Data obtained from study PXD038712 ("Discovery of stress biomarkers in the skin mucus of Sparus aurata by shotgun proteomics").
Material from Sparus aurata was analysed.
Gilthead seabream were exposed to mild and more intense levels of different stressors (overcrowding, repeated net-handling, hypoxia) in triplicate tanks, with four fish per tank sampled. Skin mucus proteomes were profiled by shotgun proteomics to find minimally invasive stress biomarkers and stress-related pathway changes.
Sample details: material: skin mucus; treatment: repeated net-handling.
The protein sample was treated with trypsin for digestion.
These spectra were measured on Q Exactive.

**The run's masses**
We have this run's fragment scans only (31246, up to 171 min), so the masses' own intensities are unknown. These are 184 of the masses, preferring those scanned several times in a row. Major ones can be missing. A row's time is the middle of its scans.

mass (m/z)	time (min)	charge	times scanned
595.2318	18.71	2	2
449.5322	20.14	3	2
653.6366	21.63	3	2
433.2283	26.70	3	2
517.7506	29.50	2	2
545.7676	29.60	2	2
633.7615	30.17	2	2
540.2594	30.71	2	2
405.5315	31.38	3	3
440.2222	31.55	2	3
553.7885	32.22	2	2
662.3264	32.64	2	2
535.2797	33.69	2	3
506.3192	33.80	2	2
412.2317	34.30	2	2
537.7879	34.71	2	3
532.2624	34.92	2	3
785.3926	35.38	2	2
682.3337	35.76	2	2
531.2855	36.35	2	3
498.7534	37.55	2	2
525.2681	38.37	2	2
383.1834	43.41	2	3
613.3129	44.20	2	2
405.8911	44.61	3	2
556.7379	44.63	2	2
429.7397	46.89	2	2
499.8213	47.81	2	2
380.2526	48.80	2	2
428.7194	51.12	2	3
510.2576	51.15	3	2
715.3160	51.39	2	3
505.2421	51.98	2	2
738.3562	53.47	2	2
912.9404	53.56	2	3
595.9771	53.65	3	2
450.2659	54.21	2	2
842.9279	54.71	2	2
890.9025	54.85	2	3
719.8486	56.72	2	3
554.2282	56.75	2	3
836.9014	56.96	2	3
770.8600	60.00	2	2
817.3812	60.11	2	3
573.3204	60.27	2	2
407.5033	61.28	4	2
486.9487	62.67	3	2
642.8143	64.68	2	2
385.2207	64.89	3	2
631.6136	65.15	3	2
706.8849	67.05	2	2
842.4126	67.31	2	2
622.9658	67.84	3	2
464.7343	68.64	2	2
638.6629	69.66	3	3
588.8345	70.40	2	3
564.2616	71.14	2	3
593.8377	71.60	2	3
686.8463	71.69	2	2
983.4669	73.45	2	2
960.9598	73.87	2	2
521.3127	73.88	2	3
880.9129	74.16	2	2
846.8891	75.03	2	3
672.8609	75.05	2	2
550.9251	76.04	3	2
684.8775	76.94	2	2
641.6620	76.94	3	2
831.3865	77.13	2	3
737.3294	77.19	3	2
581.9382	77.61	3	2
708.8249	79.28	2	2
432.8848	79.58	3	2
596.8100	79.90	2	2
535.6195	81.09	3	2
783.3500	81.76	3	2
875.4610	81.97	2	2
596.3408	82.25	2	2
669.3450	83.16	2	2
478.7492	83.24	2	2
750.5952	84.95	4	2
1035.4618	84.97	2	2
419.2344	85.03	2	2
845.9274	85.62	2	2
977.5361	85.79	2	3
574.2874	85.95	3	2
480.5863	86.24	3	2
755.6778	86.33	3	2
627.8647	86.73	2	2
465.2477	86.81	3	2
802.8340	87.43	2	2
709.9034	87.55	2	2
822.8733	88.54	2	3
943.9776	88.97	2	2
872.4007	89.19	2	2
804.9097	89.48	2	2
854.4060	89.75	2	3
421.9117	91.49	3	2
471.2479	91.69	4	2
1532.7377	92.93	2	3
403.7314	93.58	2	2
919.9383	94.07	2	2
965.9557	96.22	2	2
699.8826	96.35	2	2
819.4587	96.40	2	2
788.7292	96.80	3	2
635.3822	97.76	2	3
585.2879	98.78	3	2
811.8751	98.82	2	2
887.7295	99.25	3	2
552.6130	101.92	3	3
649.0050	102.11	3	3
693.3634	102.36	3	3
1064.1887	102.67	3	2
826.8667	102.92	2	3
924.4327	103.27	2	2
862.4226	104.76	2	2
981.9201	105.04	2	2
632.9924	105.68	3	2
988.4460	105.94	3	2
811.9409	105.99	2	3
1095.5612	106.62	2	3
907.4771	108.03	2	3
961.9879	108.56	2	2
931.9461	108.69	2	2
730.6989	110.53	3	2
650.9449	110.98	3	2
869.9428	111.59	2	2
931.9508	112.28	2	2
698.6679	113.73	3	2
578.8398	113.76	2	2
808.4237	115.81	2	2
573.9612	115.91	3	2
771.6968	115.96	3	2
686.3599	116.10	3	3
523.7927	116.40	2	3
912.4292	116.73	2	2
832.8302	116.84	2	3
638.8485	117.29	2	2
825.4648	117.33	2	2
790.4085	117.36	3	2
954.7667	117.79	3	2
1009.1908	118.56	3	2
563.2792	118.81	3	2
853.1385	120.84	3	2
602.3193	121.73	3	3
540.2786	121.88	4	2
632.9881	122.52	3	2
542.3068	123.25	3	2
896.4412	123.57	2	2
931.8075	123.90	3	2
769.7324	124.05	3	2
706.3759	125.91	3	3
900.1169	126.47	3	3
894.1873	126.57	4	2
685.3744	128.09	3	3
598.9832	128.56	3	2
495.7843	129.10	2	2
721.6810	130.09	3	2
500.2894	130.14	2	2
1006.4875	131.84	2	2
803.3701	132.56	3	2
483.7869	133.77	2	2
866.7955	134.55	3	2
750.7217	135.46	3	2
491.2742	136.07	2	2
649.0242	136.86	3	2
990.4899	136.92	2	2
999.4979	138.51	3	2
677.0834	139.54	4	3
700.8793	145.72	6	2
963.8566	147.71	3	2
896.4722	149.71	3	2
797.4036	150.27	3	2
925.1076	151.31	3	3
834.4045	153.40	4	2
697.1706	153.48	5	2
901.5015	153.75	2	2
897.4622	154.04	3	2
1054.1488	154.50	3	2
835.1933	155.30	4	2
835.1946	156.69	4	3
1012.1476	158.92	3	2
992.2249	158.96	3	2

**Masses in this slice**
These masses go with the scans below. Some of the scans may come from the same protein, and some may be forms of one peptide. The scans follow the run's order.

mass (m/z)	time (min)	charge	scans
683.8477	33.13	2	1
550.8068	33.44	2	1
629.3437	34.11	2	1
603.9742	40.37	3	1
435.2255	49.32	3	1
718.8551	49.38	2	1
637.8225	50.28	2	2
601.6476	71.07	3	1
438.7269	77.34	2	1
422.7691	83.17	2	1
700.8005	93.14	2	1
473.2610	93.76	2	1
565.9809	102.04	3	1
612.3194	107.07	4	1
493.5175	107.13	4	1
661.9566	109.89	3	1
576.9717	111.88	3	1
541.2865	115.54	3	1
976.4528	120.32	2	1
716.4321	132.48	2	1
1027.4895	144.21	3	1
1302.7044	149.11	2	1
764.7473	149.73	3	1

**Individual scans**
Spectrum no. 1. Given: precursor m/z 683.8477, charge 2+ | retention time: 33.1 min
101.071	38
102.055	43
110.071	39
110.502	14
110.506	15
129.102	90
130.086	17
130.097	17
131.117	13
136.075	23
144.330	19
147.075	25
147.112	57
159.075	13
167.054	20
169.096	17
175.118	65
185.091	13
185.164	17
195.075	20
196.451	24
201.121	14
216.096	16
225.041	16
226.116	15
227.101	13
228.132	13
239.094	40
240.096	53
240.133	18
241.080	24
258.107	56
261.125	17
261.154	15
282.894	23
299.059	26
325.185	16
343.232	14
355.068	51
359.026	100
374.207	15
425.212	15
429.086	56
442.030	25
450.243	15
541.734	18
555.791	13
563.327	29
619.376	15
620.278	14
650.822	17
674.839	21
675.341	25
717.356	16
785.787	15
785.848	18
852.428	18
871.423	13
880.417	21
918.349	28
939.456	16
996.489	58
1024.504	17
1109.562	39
Possible identities:
  EQIGSSAMPYKR (confidence 0.90)
From: Adenylosuccinate lyase (ADSL, A0A671WJR6)
Matched peaks: 101.07 (immonium Q), 102.06 (a1), 136.08 (immonium Y), 175.12 (y1), 240.10 (b2-H2O), 241.08 (b2-NH3), 258.11 (b2), 563.33 (y4), 674.84 (p-H2O^2), 675.34 (p-H2O^2+i), 852.43 (y7), 939.46 (y8), 996.49 (y9), 1109.56 (y10)

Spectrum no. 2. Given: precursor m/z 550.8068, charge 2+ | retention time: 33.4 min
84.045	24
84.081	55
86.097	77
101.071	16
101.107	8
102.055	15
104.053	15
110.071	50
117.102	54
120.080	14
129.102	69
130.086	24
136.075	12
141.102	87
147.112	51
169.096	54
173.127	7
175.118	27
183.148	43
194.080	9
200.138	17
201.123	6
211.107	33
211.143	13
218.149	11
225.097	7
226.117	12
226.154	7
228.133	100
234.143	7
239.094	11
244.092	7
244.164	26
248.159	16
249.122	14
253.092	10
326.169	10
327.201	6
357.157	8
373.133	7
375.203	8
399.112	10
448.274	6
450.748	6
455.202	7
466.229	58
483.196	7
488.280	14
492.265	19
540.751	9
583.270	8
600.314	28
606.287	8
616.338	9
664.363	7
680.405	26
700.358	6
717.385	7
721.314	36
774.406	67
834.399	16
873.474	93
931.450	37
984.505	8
Possible identities:
  VQVGTQAIER (confidence 0.99)
From: Ubiquitin protein ligase E3 component n-recognin 4 (UBR4, A0A671TLH6)
Matched peaks: 84.05 (immonium E-H2O), 86.10 (immonium L/I), 101.07 (immonium Q), 102.06 (immonium E), 175.12 (y1), 200.14 (a2), 211.11 (b2-NH3), 228.13 (b2), 327.20 (b3), 488.28 (y4), 492.27 (y9-H2O^2), 616.34 (y5), 700.36 (y6-NH3), 717.39 (y6), 774.41 (y7), 873.47 (y8), 984.51 (y9-NH3)

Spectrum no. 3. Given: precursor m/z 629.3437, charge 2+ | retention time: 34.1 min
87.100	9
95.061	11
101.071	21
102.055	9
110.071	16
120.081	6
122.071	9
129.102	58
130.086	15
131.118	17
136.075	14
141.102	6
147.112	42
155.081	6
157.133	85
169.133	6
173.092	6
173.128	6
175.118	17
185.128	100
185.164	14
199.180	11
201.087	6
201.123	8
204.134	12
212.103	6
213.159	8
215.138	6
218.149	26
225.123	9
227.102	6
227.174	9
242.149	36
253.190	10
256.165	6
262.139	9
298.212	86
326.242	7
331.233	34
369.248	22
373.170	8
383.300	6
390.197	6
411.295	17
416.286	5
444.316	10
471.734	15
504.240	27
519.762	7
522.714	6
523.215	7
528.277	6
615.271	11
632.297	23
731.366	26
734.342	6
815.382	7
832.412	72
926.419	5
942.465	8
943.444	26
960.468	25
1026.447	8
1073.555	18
Possible identities:
  AIIQTVQNQDK (confidence 0.99)
From: Inhibitor of nuclear factor kappa-B kinase subunit alpha (CHUK, A0A671YKM0)
Matched peaks: 101.07 (immonium Q), 129.10 (y1-H2O), 130.09 (y1-NH3), 147.11 (y1), 157.13 (a2), 173.13 (int. TV-CO), 185.13 (b2), 199.18 (int. II-CO), 201.12 (int. TV), 227.17 (int. II), 242.15 (int. IQ), 262.14 (y2), 298.21 (b3), 373.17 (y3-NH3), 390.20 (y3), 471.73 (y8-H2O^2), 504.24 (y4), 528.28 (y9-H2O^2), 615.27 (y5-NH3), 632.30 (y5), 731.37 (y6), 815.38 (y7-NH3), 832.41 (y7), 942.47 (y8-H2O), 943.44 (y8-NH3), 960.47 (y8), 1073.56 (y9)

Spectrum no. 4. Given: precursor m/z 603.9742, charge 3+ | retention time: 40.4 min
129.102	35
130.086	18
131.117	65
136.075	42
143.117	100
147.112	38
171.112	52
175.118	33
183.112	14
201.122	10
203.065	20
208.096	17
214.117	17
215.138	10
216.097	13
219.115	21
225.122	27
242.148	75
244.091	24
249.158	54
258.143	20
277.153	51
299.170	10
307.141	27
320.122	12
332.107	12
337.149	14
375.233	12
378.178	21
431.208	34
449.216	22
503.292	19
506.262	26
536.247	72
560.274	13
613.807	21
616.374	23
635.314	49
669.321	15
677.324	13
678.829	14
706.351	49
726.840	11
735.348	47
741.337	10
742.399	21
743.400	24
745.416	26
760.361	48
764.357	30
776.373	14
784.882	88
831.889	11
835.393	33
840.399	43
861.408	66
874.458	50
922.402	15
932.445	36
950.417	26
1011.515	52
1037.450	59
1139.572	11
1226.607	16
Possible identities:
  LQVNESQHEELQTVR (confidence 0.99)
From: Atlastin 3 (ATL3, A0A671UMT4)
Matched peaks: 175.12 (y1), 225.12 (b2-NH3), 242.15 (b2), 375.23 (y3), 503.29 (y4), 506.26 (y8^2), 613.81 (y10^2), 616.37 (y5), 669.32 (y11-H2O^2), 726.84 (y12-NH3^2), 735.35 (y12^2), 745.42 (y6), 776.37 (y13-NH3^2), 784.88 (y13^2), 840.40 (y14-NH3^2), 874.46 (y7), 1011.52 (y8), 1139.57 (y9), 1226.61 (y10)
Probable co-eluting peptide: GLSDEAVSAAC(+57.02)K (2+), giving 147.11 (y1), 171.11 (b2), 258.14 (b3), 307.14 (y2), 378.18 (y3), 449.22 (y4), 536.25 (y5), 635.31 (y6), 706.35 (y7), 835.39 (y8), 950.42 (y9), 1037.45 (y10)

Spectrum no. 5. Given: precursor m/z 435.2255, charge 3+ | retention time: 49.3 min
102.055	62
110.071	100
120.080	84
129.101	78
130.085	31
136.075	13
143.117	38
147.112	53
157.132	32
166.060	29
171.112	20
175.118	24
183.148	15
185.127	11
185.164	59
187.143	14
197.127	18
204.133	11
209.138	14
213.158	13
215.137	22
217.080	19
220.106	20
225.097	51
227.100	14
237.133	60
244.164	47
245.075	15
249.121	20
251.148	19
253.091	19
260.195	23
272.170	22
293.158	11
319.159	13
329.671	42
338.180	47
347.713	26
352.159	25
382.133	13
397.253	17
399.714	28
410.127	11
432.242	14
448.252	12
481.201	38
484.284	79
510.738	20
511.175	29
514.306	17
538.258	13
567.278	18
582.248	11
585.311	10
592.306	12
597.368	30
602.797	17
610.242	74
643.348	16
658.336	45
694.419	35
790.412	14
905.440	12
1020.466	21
Possible identities:
  VALDDFENKPR (confidence 0.99)
From: Ubiquitin protein ligase E3 component n-recognin 4 (UBR4, A0A671TLH6)
Matched peaks: 102.06 (immonium E), 120.08 (immonium F), 143.12 (a2), 171.11 (b2), 175.12 (y1), 272.17 (y2), 510.74 (y8^2), 514.31 (y4), 567.28 (y9^2), 602.80 (y10^2), 643.35 (y5), 790.41 (y6), 905.44 (y7), 1020.47 (y8)
Probable co-eluting peptide: VHDEEPLSHLK (3+), giving 147.11 (y1), 237.13 (b2), 260.20 (y2), 352.16 (b3), 397.25 (y3), 481.20 (b4), 484.28 (y4), 597.37 (y5), 610.24 (b5), 694.42 (y6)

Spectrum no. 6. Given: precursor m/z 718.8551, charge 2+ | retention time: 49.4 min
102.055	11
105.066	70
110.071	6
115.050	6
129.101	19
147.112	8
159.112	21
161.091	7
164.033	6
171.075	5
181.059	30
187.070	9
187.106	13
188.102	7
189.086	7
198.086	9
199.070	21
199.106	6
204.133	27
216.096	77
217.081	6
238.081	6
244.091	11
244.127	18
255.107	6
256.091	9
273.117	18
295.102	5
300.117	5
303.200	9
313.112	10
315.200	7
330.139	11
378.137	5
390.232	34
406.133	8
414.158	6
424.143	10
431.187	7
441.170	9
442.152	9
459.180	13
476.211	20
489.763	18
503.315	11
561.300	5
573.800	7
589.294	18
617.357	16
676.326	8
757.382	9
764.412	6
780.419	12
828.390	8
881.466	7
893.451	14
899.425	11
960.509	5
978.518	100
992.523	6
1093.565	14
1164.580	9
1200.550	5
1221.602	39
Possible identities:
  SQGGEPTYNISVGK (confidence 0.99)
From: Profilin (PFN2, A0A671ULP2)
Matched peaks: 102.06 (immonium E), 115.05 (int. GG), 129.10 (y1-H2O), 147.11 (y1), 187.07 (int. GE), 187.11 (y2-NH3), 188.10 (a2), 198.09 (b2-H2O), 199.07 (b2-NH3), 199.11 (int. PT), 204.13 (y2), 216.10 (b2), 244.09 (int. GGE), 244.13 (int. SVG), 255.11 (b3-H2O), 256.09 (b3-NH3), 273.12 (b3), 303.20 (y3), 313.11 (b4-NH3), 330.14 (b4), 390.23 (y4), 431.19 (a5), 441.17 (b5-H2O), 442.15 (b5-NH3), 459.18 (b5), 476.21 (int. PTYN), 489.76 (y9^2), 503.32 (y5), 589.29 (int. PTYNI), 617.36 (y6), 676.33 (int. PTYNIS), 780.42 (y7), 881.47 (y8), 960.51 (y9-H2O), 978.52 (y9), 1164.58 (y11), 1221.60 (y12)

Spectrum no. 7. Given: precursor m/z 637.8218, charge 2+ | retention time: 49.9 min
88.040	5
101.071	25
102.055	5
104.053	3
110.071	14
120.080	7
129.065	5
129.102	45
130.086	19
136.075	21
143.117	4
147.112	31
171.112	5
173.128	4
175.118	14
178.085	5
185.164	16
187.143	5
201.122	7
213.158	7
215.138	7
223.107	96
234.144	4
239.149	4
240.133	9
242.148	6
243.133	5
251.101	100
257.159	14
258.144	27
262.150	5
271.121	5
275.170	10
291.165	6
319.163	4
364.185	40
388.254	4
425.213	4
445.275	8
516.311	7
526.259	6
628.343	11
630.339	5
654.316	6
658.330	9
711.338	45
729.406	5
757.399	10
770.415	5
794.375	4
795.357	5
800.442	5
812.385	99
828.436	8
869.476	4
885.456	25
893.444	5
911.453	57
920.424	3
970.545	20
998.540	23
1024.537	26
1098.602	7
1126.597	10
Possible identities:
  SYLVTGQTYSR (confidence 0.99)
From: Adenylosuccinate lyase (ADSL, A0A671WJR6)
Matched peaks: 101.07 (immonium Q), 136.08 (immonium Y), 173.13 (int. VT-CO), 175.12 (y1), 185.16 (int. LV-CO), 201.12 (int. VT), 213.16 (int. LV), 223.11 (a2), 240.13 (int. VTG-H2O), 251.10 (b2), 258.14 (int. VTG), 262.15 (y2), 364.19 (b3), 425.21 (y3), 526.26 (y4), 654.32 (y5), 711.34 (y6), 794.38 (y7-H2O), 795.36 (y7-NH3), 812.39 (y7), 893.44 (y8-H2O), 911.45 (y8), 1024.54 (y9)

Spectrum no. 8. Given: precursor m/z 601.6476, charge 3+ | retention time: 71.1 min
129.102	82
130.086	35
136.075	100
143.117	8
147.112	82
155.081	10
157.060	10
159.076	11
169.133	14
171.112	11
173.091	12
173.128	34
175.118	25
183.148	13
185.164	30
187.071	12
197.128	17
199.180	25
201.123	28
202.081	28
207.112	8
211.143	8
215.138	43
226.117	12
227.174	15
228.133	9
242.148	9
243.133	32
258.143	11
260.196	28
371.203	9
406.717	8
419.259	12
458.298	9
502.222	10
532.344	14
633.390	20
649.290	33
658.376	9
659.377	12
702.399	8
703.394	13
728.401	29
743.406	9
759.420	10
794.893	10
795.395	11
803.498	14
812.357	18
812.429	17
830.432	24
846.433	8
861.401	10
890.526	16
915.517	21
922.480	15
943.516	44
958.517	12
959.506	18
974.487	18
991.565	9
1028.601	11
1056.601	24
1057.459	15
Possible identities:
  DRETFYTSGLTLGSKK (confidence 0.99)
From: Profilin (PFN2, A0A671ULP2)
Matched peaks: 129.10 (y1-H2O), 130.09 (y1-NH3), 136.08 (immonium Y), 147.11 (y1), 258.14 (int. SGL), 419.26 (y4), 502.22 (b4), 532.34 (y5), 633.39 (y6), 649.29 (b5), 803.50 (y8), 812.36 (b6), 890.53 (y9), 991.57 (y10), 1057.46 (b9)
Probable co-eluting peptide: RVDLSTASLLK (2+), giving 260.20 (y2), 371.20 (b3), 743.41 (b7), 830.43 (b8), 943.52 (b9), 1056.60 (b10)

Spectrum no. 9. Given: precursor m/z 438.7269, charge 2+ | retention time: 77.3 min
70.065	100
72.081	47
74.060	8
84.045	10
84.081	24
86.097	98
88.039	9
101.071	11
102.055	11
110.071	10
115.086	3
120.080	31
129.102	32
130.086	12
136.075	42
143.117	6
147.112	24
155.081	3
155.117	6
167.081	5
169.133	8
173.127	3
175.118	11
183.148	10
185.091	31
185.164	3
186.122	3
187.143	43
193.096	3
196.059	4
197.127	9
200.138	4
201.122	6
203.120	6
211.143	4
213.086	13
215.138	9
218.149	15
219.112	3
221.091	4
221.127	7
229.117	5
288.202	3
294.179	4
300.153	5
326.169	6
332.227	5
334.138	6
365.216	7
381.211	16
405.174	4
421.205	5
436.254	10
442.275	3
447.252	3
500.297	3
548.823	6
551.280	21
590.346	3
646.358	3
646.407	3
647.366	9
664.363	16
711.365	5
Possible identities:
  DPLDAFAK (confidence 0.99)
From: ArfGAP with dual PH domains 1 (zgc:92360, A0A671U8X1)
Matched peaks: 70.07 (immonium P), 84.08 (immonium K-NH3), 86.10 (immonium L/I), 88.04 (a1), 120.08 (immonium F), 129.10 (y1-H2O), 130.09 (y1-NH3), 147.11 (y1), 183.15 (int. PL-CO), 185.09 (a2), 200.14 (y2-H2O), 201.12 (y2-NH3), 211.14 (int. PL), 213.09 (b2), 218.15 (y2), 219.11 (int. AF), 229.12 (int. LD), 300.15 (int. LDA), 326.17 (b3), 334.14 (int. DAF), 365.22 (y3), 381.21 (y7^2), 405.17 (int. DAFA), 436.25 (y4), 551.28 (y5), 646.36 (y6-H2O), 664.36 (y6)

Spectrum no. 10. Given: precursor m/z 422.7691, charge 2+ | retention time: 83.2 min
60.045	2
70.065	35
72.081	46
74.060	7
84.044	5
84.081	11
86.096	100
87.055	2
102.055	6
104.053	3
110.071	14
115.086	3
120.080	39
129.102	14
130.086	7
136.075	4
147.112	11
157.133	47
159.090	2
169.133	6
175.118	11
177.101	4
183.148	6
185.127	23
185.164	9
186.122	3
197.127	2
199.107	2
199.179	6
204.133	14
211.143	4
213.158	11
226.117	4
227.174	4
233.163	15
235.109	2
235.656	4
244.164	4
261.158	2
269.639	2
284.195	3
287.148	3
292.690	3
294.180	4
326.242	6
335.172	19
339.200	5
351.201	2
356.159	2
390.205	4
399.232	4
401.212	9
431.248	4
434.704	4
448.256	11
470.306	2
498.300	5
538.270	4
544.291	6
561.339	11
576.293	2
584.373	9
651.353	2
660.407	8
Possible identities:
  ALVLIMGK (confidence 0.99)
From: Profilin (PFN2, A0A671ULP2)
Matched peaks: 72.08 (immonium V), 84.08 (immonium K-NH3), 86.10 (immonium L/I), 104.05 (immonium M), 129.10 (y1-H2O), 130.09 (y1-NH3), 147.11 (y1), 157.13 (a2), 185.13 (b2), 185.16 (int. LV-CO), 186.12 (y2-H2O), 199.18 (int. LI-CO), 204.13 (y2), 213.16 (int. LV), 227.17 (int. LI), 284.20 (b3), 326.24 (int. LVL), 335.17 (y3), 448.26 (y4), 561.34 (y5), 660.41 (y6)

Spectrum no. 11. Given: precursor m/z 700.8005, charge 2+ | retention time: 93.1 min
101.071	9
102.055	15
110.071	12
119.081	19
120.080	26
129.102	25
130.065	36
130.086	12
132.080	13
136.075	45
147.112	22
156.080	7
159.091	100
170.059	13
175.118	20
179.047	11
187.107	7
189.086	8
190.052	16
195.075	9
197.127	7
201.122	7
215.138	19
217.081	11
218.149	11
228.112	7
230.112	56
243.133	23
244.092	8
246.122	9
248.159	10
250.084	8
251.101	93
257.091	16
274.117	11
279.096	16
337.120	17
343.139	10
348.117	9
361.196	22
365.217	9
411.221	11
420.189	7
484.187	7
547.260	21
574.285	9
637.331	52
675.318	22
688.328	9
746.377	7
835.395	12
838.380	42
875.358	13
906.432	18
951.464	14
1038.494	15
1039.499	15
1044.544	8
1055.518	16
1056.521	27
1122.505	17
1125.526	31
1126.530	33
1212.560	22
Possible identities:
  DYSEAFNYYTK (confidence 0.99)
From: DnaJ homolog subfamily C member 7 (LOC115571291, A0A671Y4G8)
Matched peaks: 102.06 (immonium E), 120.08 (immonium F), 129.10 (y1-H2O), 130.09 (y1-NH3), 136.08 (immonium Y), 147.11 (y1), 248.16 (y2), 251.10 (a2), 279.10 (b2), 348.12 (b3-H2O), 411.22 (y3), 574.29 (y4), 688.33 (y5), 835.40 (y6), 906.43 (y7), 1122.51 (y9)
Probable co-eluting peptide: WSSSLYQGEWR (2+), giving 175.12 (y1), 274.12 (b2), 361.20 (y2), 547.26 (y4), 675.32 (y5), 838.38 (y6), 951.46 (y7), 1038.49 (y8), 1125.53 (y9), 1212.56 (y10)

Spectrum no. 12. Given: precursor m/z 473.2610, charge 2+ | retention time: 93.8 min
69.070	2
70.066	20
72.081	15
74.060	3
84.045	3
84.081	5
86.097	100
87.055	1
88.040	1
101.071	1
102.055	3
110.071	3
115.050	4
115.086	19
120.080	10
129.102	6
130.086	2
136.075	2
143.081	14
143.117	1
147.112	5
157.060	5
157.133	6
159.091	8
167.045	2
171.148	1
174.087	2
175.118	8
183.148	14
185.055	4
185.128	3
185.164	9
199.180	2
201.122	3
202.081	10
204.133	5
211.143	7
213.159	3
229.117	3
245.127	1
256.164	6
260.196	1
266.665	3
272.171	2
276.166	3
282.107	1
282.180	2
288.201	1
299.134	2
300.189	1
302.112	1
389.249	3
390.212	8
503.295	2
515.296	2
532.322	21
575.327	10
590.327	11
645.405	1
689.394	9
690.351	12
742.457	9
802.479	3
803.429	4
Possible identities:
  AAIDWLTR (confidence 0.99)
From: Ubiquitin protein ligase E3 component n-recognin 4 (UBR4, A0A671TLH6)
Matched peaks: 74.06 (immonium T), 86.10 (immonium L/I), 88.04 (immonium D), 115.09 (a2), 143.08 (b2), 157.13 (int. AI-CO), 159.09 (immonium W), 175.12 (y1), 185.13 (int. AI), 201.12 (int. ID-CO), 229.12 (int. ID), 256.16 (b3), 276.17 (y2), 302.11 (int. DW), 389.25 (y3), 575.33 (y4), 690.35 (y5)
Probable co-eluting peptide: AAIVSLWGK (2+), giving 147.11 (y1), 204.13 (y2), 390.21 (y3), 503.30 (y4), 590.33 (y5), 689.39 (y6), 802.48 (y7)

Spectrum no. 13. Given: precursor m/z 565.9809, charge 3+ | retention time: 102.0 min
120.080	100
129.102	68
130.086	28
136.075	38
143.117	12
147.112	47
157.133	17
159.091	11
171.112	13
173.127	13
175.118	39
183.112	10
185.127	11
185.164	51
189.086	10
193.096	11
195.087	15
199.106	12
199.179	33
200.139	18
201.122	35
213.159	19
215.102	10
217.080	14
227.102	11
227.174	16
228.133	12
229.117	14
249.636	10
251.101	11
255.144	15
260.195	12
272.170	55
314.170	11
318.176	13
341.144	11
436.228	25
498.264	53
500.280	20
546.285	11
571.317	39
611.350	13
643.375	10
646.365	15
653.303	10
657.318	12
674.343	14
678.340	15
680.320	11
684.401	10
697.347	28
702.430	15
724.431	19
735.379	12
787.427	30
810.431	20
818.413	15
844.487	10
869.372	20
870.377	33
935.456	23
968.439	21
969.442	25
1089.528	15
Possible identities:
  DLKPENIVLQDINGK (confidence 0.99)
From: Inhibitor of nuclear factor kappa-B kinase subunit alpha (CHUK, A0A671YKM0)
Matched peaks: 129.10 (y1-H2O), 130.09 (y1-NH3), 147.11 (y1), 201.12 (a2), 229.12 (b2), 318.18 (y3), 546.29 (y5), 657.32 (y6-NH3), 674.34 (y6), 680.32 (b6-NH3), 697.35 (b6), 787.43 (y7), 810.43 (b7)

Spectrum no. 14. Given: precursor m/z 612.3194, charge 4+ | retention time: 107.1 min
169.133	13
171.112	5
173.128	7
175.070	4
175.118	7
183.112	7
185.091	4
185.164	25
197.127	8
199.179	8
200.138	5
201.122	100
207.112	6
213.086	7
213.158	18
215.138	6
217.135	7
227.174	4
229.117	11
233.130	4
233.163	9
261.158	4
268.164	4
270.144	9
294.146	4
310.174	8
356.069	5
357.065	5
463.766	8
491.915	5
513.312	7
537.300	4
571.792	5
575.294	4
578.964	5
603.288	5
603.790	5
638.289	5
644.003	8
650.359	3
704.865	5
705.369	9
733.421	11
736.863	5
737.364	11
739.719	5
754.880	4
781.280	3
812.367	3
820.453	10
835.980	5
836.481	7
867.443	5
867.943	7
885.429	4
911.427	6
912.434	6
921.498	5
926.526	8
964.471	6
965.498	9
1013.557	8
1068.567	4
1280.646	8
Possible identities:
  DISSLPVHTSKPDFTSPVNLYK picked at isotope +1 (confidence 0.99)
From: Pre-mRNA 3'-end-processing factor FIP1 (fip1l1b, A0A671YH15)
Matched peaks: 201.12 (a2), 229.12 (b2), 310.17 (y2), 537.30 (y4), 644.00 (y17^3), 650.36 (int. PVHTSK), 733.42 (y6), 739.72 (y20^3), 820.45 (y7), 867.44 (y15^2), 867.94 (y15^2+i), 921.50 (y8), 965.50 (y17^2), 1068.57 (y9), 1280.65 (y11)

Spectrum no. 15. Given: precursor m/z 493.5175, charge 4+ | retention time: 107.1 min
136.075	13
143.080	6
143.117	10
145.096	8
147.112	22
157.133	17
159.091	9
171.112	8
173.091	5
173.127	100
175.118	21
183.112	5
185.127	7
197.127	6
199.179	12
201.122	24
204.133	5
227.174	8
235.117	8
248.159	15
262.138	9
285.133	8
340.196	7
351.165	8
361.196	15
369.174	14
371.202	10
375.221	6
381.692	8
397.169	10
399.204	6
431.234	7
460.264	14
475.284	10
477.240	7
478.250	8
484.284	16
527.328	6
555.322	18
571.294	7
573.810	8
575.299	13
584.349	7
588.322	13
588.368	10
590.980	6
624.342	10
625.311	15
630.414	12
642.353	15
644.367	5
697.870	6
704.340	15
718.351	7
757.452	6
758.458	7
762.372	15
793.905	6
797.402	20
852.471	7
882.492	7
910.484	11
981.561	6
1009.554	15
Possible identities:
  SIAIMRPNNLVHFTETK (confidence 0.99)
From: Ubiquitin protein ligase E3 component n-recognin 4 (UBR4, A0A671TLH6)
Matched peaks: 147.11 (y1), 173.13 (a2), 183.11 (b2-H2O), 201.12 (b2), 248.16 (y2), 381.69 (y6^2), 478.25 (y4), 575.30 (b15^3), 590.98 (y15^3), 625.31 (y5), 762.37 (y6), 793.91 (y13^2)

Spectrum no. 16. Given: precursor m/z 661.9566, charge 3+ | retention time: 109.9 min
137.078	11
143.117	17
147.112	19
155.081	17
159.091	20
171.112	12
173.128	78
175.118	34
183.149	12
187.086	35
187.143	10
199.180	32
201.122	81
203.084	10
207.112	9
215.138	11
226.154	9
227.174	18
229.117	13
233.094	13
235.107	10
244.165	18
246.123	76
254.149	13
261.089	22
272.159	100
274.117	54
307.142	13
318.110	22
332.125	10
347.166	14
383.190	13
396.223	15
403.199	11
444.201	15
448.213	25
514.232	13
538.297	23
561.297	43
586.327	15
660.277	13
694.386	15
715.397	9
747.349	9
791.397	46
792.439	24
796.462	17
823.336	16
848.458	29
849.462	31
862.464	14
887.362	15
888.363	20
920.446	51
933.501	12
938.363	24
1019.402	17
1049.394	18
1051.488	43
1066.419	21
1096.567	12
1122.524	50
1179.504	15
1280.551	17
Possible identities:
  SWMEGLTLQDYSEHC(+57.02)K (confidence 0.99)
From: 26S proteasome non-ATPase regulatory subunit 14 (PSMD14, A0A671XQ07)
Matched peaks: 147.11 (y1), 159.09 (immonium W), 246.12 (a2), 254.15 (int. GLT-H2O), 272.16 (int. GLT), 274.12 (b2), 307.14 (y2), 318.11 (int. MEG), 444.20 (y3), 660.28 (y5), 823.34 (y6), 938.36 (y7), 1049.39 (y8-NH3), 1066.42 (y8), 1179.50 (y9), 1280.55 (y10)

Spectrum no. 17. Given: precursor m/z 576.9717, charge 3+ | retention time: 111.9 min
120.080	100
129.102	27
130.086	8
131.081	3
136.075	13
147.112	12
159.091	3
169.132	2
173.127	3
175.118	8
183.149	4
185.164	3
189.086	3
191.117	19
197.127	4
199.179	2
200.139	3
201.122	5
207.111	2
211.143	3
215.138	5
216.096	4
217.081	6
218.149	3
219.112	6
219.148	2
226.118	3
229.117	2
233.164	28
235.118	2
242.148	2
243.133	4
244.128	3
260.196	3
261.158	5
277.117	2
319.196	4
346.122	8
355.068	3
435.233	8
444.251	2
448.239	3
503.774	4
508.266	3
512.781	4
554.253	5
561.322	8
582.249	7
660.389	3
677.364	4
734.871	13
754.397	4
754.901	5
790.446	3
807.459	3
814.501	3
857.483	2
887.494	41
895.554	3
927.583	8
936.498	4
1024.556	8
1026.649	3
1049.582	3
Possible identities:
  FLSEEVHPLLEPYR (confidence 0.99)
From: Adenylosuccinate lyase (ADSL, A0A671WJR6)
Matched peaks: 120.08 (immonium F), 136.08 (immonium Y), 173.13 (int. LS-CO), 175.12 (y1), 183.15 (int. PL-CO), 189.09 (int. SE-CO), 201.12 (int. LS), 211.14 (int. PL), 215.14 (int. LE-CO), 217.08 (int. SE), 229.12 (int. EV), 233.16 (a2), 235.12 (int. HP), 243.13 (int. LE), 261.16 (b2), 346.12 (int. SEE), 435.23 (y3), 444.25 (y7^2), 503.77 (y8-H2O^2), 512.78 (y8^2), 677.36 (y5), 734.87 (y12^2), 790.45 (y6), 887.49 (y7), 1024.56 (y8)
Probable co-eluting peptide: KVLQALELLK (2+), giving 147.11 (y1), 260.20 (y2), 814.50 (y7), 895.55 (b8), 927.58 (y8), 1026.65 (y9)

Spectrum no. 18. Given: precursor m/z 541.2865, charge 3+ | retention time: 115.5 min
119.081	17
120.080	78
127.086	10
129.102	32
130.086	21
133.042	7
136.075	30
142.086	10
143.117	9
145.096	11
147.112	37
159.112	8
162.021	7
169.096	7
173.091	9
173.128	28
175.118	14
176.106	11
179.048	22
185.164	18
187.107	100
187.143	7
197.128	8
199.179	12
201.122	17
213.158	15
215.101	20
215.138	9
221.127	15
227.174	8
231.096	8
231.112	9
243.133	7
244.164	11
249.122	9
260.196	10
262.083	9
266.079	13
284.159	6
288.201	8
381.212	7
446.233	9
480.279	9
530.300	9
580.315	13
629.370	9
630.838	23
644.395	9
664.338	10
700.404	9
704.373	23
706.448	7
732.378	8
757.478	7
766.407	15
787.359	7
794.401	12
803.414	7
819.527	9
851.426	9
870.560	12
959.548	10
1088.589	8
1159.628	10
Possible identities:
  DVFTAESEVRDIIK (confidence 0.99)
From: Poly [ADP-ribose] polymerase (LOC115581324, A0A671UDR1)
Matched peaks: 120.08 (immonium F), 129.10 (y1-H2O), 130.09 (y1-NH3), 147.11 (y1), 187.11 (a2), 187.14 (y3^2), 215.10 (b2), 260.20 (y2), 480.28 (y8^2), 580.32 (y10^2), 630.84 (y11^2), 704.37 (y12^2), 959.55 (y8), 1088.59 (y9), 1159.63 (y10)

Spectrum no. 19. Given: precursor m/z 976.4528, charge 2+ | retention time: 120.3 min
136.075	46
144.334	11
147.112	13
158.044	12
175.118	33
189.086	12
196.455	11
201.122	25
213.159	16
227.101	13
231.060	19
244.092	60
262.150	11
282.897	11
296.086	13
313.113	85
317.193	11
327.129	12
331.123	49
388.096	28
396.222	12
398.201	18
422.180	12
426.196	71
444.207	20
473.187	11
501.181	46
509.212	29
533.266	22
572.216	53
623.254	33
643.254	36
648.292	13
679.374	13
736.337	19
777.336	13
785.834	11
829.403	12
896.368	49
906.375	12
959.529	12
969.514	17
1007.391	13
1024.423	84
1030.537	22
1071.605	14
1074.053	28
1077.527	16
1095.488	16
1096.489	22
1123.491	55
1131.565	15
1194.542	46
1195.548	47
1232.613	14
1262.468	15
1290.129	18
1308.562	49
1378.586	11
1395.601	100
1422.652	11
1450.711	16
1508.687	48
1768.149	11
Possible identities:
  DQSLLSNAVQC(+57.02)LNSC(+57.02)SR (confidence 0.99)
From: Ubiquitin protein ligase E3 component n-recognin 4 (UBR4, A0A671TLH6)
Matched peaks: 175.12 (y1), 201.12 (int. SL), 244.09 (b2), 262.15 (y2), 313.11 (b3-H2O), 331.12 (b3), 422.18 (y3), 426.20 (b4-H2O), 444.21 (b4), 509.21 (y4), 623.25 (y5), 736.34 (y6), 829.40 (b8), 896.37 (y7), 1007.39 (y8-NH3), 1024.42 (y8), 1123.49 (y9), 1308.56 (y11), 1378.59 (y12-NH3), 1395.60 (y12), 1508.69 (y13)

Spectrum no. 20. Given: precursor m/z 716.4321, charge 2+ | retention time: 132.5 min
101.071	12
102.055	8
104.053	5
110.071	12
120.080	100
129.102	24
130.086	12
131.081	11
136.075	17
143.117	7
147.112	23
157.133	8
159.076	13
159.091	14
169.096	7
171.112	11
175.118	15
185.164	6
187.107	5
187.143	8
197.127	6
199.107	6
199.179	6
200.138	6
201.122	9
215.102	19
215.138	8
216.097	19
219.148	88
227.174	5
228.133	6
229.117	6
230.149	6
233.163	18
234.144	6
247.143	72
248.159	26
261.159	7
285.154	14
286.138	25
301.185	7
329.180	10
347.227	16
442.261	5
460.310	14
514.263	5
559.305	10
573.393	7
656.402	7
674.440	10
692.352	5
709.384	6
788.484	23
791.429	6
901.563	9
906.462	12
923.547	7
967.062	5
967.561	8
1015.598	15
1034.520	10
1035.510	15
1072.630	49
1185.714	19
Possible identities:
  VFIGNLNTLLVTK (confidence 0.99)
From: Heterogeneous nuclear ribonucleoprotein C (LOC115572462, A0A671WNG3)
Matched peaks: 120.08 (immonium F), 129.10 (y1-H2O), 130.09 (y1-NH3), 143.12 (int. IG-CO), 147.11 (y1), 171.11 (int. IG), 187.14 (int. TL-CO), 197.13 (int. TL-H2O), 199.18 (int. LL-CO), 200.14 (int. NL-CO), 201.12 (int. VT), 215.14 (int. TL), 216.10 (int. NT), 219.15 (a2), 227.17 (int. LL), 228.13 (int. NL), 230.15 (y2-H2O), 233.16 (int. FI-CO), 247.14 (b2), 248.16 (y2), 261.16 (int. FI), 285.15 (int. IGN), 329.18 (int. LNT), 347.23 (y3), 442.26 (int. LNTL), 460.31 (y4), 514.26 (b5-NH3), 573.39 (y5), 674.44 (y6), 788.48 (y7), 901.56 (y8), 1072.63 (y10), 1185.71 (y11)

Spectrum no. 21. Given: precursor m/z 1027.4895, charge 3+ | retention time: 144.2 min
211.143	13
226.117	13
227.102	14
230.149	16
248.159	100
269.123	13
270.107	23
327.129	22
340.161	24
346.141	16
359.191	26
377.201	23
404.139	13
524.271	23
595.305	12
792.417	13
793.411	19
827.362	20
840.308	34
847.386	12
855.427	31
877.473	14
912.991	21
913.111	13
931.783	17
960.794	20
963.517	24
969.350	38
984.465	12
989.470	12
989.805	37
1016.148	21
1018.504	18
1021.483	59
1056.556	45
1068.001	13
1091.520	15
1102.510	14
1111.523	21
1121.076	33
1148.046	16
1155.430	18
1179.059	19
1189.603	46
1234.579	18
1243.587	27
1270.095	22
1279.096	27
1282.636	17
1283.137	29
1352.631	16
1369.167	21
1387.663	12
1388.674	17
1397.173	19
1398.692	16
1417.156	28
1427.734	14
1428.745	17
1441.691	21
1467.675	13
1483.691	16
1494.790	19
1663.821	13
Possible identities:
  (+42.01)-ASSGGDGEHEWTAAVRPLLSASYTAFETK (confidence 0.99)
From: Ubiquitin protein ligase E3 component n-recognin 4 (UBR4, A0A671TLH6)
Matched peaks: 211.14 (int. PL), 230.15 (y2-H2O), 248.16 (y2), 270.11 (b3-H2O), 327.13 (b4-H2O), 359.19 (y3-H2O), 377.20 (y3), 524.27 (y4), 595.31 (y5), 792.42 (y14^2), 827.36 (b16^2), 840.31 (b9), 877.47 (y16^2), 912.99 (y17^2), 931.78 (y26^3), 960.79 (y27^3), 963.52 (y18^2), 969.35 (b10), 989.81 (y28^3), 1021.48 (p-H2O^3), 1056.56 (y19^2), 1068.00 (b21^2), 1102.51 (b22-H2O^2), 1111.52 (b22^2), 1121.08 (y20^2), 1155.43 (b11), 1189.60 (y21^2), 1234.58 (b24-H2O^2), 1243.59 (b24^2), 1270.10 (b25-H2O^2), 1279.10 (b25^2), 1282.64 (y23^2), 1283.14 (y23^2+i), 1352.63 (b26^2), 1397.17 (y26^2), 1417.16 (b27^2), 1427.73 (y13), 1428.75 (y13+i), 1467.68 (b28^2)

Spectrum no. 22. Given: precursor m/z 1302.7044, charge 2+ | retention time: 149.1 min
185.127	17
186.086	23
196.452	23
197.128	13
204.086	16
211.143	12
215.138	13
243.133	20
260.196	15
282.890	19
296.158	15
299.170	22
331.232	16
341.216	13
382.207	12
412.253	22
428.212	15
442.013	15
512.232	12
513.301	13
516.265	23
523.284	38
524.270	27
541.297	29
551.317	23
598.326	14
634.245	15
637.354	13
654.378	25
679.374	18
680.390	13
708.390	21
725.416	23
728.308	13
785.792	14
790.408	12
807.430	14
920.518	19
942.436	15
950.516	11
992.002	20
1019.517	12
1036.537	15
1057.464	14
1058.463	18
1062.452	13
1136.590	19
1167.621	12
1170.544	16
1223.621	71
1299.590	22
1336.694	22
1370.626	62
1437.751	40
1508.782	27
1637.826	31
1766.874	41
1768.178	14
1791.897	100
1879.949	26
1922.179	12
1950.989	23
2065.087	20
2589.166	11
Possible identities:
  EIANLLALEEATLSTDLQQGYALK (confidence 0.90)
From: Ubiquitin protein ligase E3 component n-recognin 4 (UBR4, A0A671TLH6)
Matched peaks: 185.13 (int. IA), 186.09 (int. AN), 215.14 (a2), 243.13 (b2), 260.20 (y2), 296.16 (b3-H2O), 299.17 (int. IAN), 331.23 (y3), 341.22 (int. NLL), 412.25 (int. IANL), 428.21 (b4), 513.30 (a5), 523.28 (b5-H2O), 524.27 (b5-NH3), 541.30 (b5), 551.32 (y5), 637.35 (b6-NH3), 654.38 (b6), 679.37 (y6), 708.39 (b7-NH3), 725.42 (b7), 790.41 (y7-NH3), 807.43 (y7), 920.52 (y8), 950.52 (b9-NH3), 1136.59 (y10), 1167.62 (b11), 1223.62 (y11), 1336.69 (y12), 1437.75 (y13), 1508.78 (y14), 1637.83 (y15), 1766.87 (y16), 1879.95 (y17), 1950.99 (y18)

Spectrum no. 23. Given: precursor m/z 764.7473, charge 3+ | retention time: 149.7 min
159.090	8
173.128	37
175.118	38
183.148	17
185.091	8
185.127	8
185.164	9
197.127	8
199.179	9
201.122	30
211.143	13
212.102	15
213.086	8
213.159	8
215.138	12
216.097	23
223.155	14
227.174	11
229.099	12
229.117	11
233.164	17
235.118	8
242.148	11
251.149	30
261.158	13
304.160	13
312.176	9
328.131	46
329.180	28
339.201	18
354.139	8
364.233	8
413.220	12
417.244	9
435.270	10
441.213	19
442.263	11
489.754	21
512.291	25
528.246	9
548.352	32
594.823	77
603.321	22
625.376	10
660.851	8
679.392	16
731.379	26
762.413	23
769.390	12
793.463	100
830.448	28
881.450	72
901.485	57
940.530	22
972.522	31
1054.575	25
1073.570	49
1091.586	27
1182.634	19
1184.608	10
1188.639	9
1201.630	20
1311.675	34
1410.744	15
Possible identities:
  HLLALMSDPLQTAAVQWLER (confidence 0.99)
From: Adenylosuccinate lyase (ADSL, A0A671WJR6)
Matched peaks: 159.09 (immonium W), 175.12 (y1), 183.15 (int. PL-CO), 185.09 (int. DP-CO), 185.13 (int. LA), 199.18 (int. LL-CO), 211.14 (int. PL), 213.09 (int. DP), 223.16 (a2), 227.17 (int. LL), 242.15 (int. LQ), 251.15 (b2), 304.16 (y2), 339.20 (int. PLQ), 364.23 (b3), 417.24 (y3), 435.27 (b4), 489.75 (b9^2), 548.35 (b5), 603.32 (y4), 660.85 (b12^2), 679.39 (b6), 731.38 (y5), 830.45 (y6), 881.45 (b8), 901.49 (y7), 972.52 (y8), 1073.57 (y9), 1091.59 (b10), 1184.61 (y10-NH3), 1201.63 (y10)

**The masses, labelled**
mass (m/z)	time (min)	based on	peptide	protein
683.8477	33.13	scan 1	EQIGSSAMPYKR	ADSL
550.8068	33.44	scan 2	VQVGTQAIER	UBR4
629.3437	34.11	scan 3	AIIQTVQNQDK	CHUK
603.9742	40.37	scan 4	LQVNESQHEELQTVR	ATL3
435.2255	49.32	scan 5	VALDDFENKPR	UBR4
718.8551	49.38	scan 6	SQGGEPTYNISVGK	PFN2
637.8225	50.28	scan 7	SYLVTGQTYSR	ADSL
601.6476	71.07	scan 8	DRETFYTSGLTLGSKK	PFN2
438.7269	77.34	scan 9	DPLDAFAK	ArfGAP with dual PH domains 1 (A0A671U8X1)
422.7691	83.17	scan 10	ALVLIMGK	PFN2
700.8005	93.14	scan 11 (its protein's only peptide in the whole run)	DYSEAFNYYTK	DnaJ homolog subfamily C member 7 (A0A671Y4G8) (rests on one peptide)
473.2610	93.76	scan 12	AAIDWLTR	UBR4
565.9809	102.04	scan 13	DLKPENIVLQDINGK	CHUK
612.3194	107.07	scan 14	DISSLPVHTSKPDFTSPVNLYK picked at isotope +1	fip1l1b
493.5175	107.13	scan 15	SIAIMRPNNLVHFTETK	UBR4
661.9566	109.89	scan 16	SWMEGLTLQDYSEHC(+57.02)K	PSMD14
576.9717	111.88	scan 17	FLSEEVHPLLEPYR	ADSL
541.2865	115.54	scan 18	DVFTAESEVRDIIK	Poly [ADP-ribose] polymerase (A0A671UDR1)
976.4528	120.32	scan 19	DQSLLSNAVQC(+57.02)LNSC(+57.02)SR	UBR4
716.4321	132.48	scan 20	VFIGNLNTLLVTK	Heterogeneous nuclear ribonucleoprotein C (A0A671WNG3)
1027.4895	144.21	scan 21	(+42.01)-ASSGGDGEHEWTAAVRPLLSASYTAFETK	UBR4
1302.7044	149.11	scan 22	EIANLLALEEATLSTDLQQGYALK	UBR4
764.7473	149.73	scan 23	HLLALMSDPLQTAAVQWLER	ADSL

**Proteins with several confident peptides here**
- Scans 1, 7, 17 and 23: 4 peptides of Adenylosuccinate lyase (ADSL, A0A671WJR6). These scans cover residues 255-265, 305-316, 330-349 and 480-493 of its 504 residues.
- Scans 2, 5, 12, 15, 19, 21 and 22: 7 peptides of Ubiquitin protein ligase E3 component n-recognin 4 (UBR4, A0A671TLH6). These scans cover residues 2-30, 1525-1532, 2313-2322, 2514-2530, 2549-2565, 4159-4182 and 4772-4782 of its 5093 residues.
- Scans 3 and 13: 2 peptides of Inhibitor of nuclear factor kappa-B kinase subunit alpha (CHUK, A0A671YKM0). These scans cover residues 158-172 and 606-616 of its 796 residues.
- Scans 6, 8 and 10: 3 peptides of Profilin (PFN2, A0A671ULP2). These scans cover residues 54-69, 91-104 and 108-115 of its 139 residues.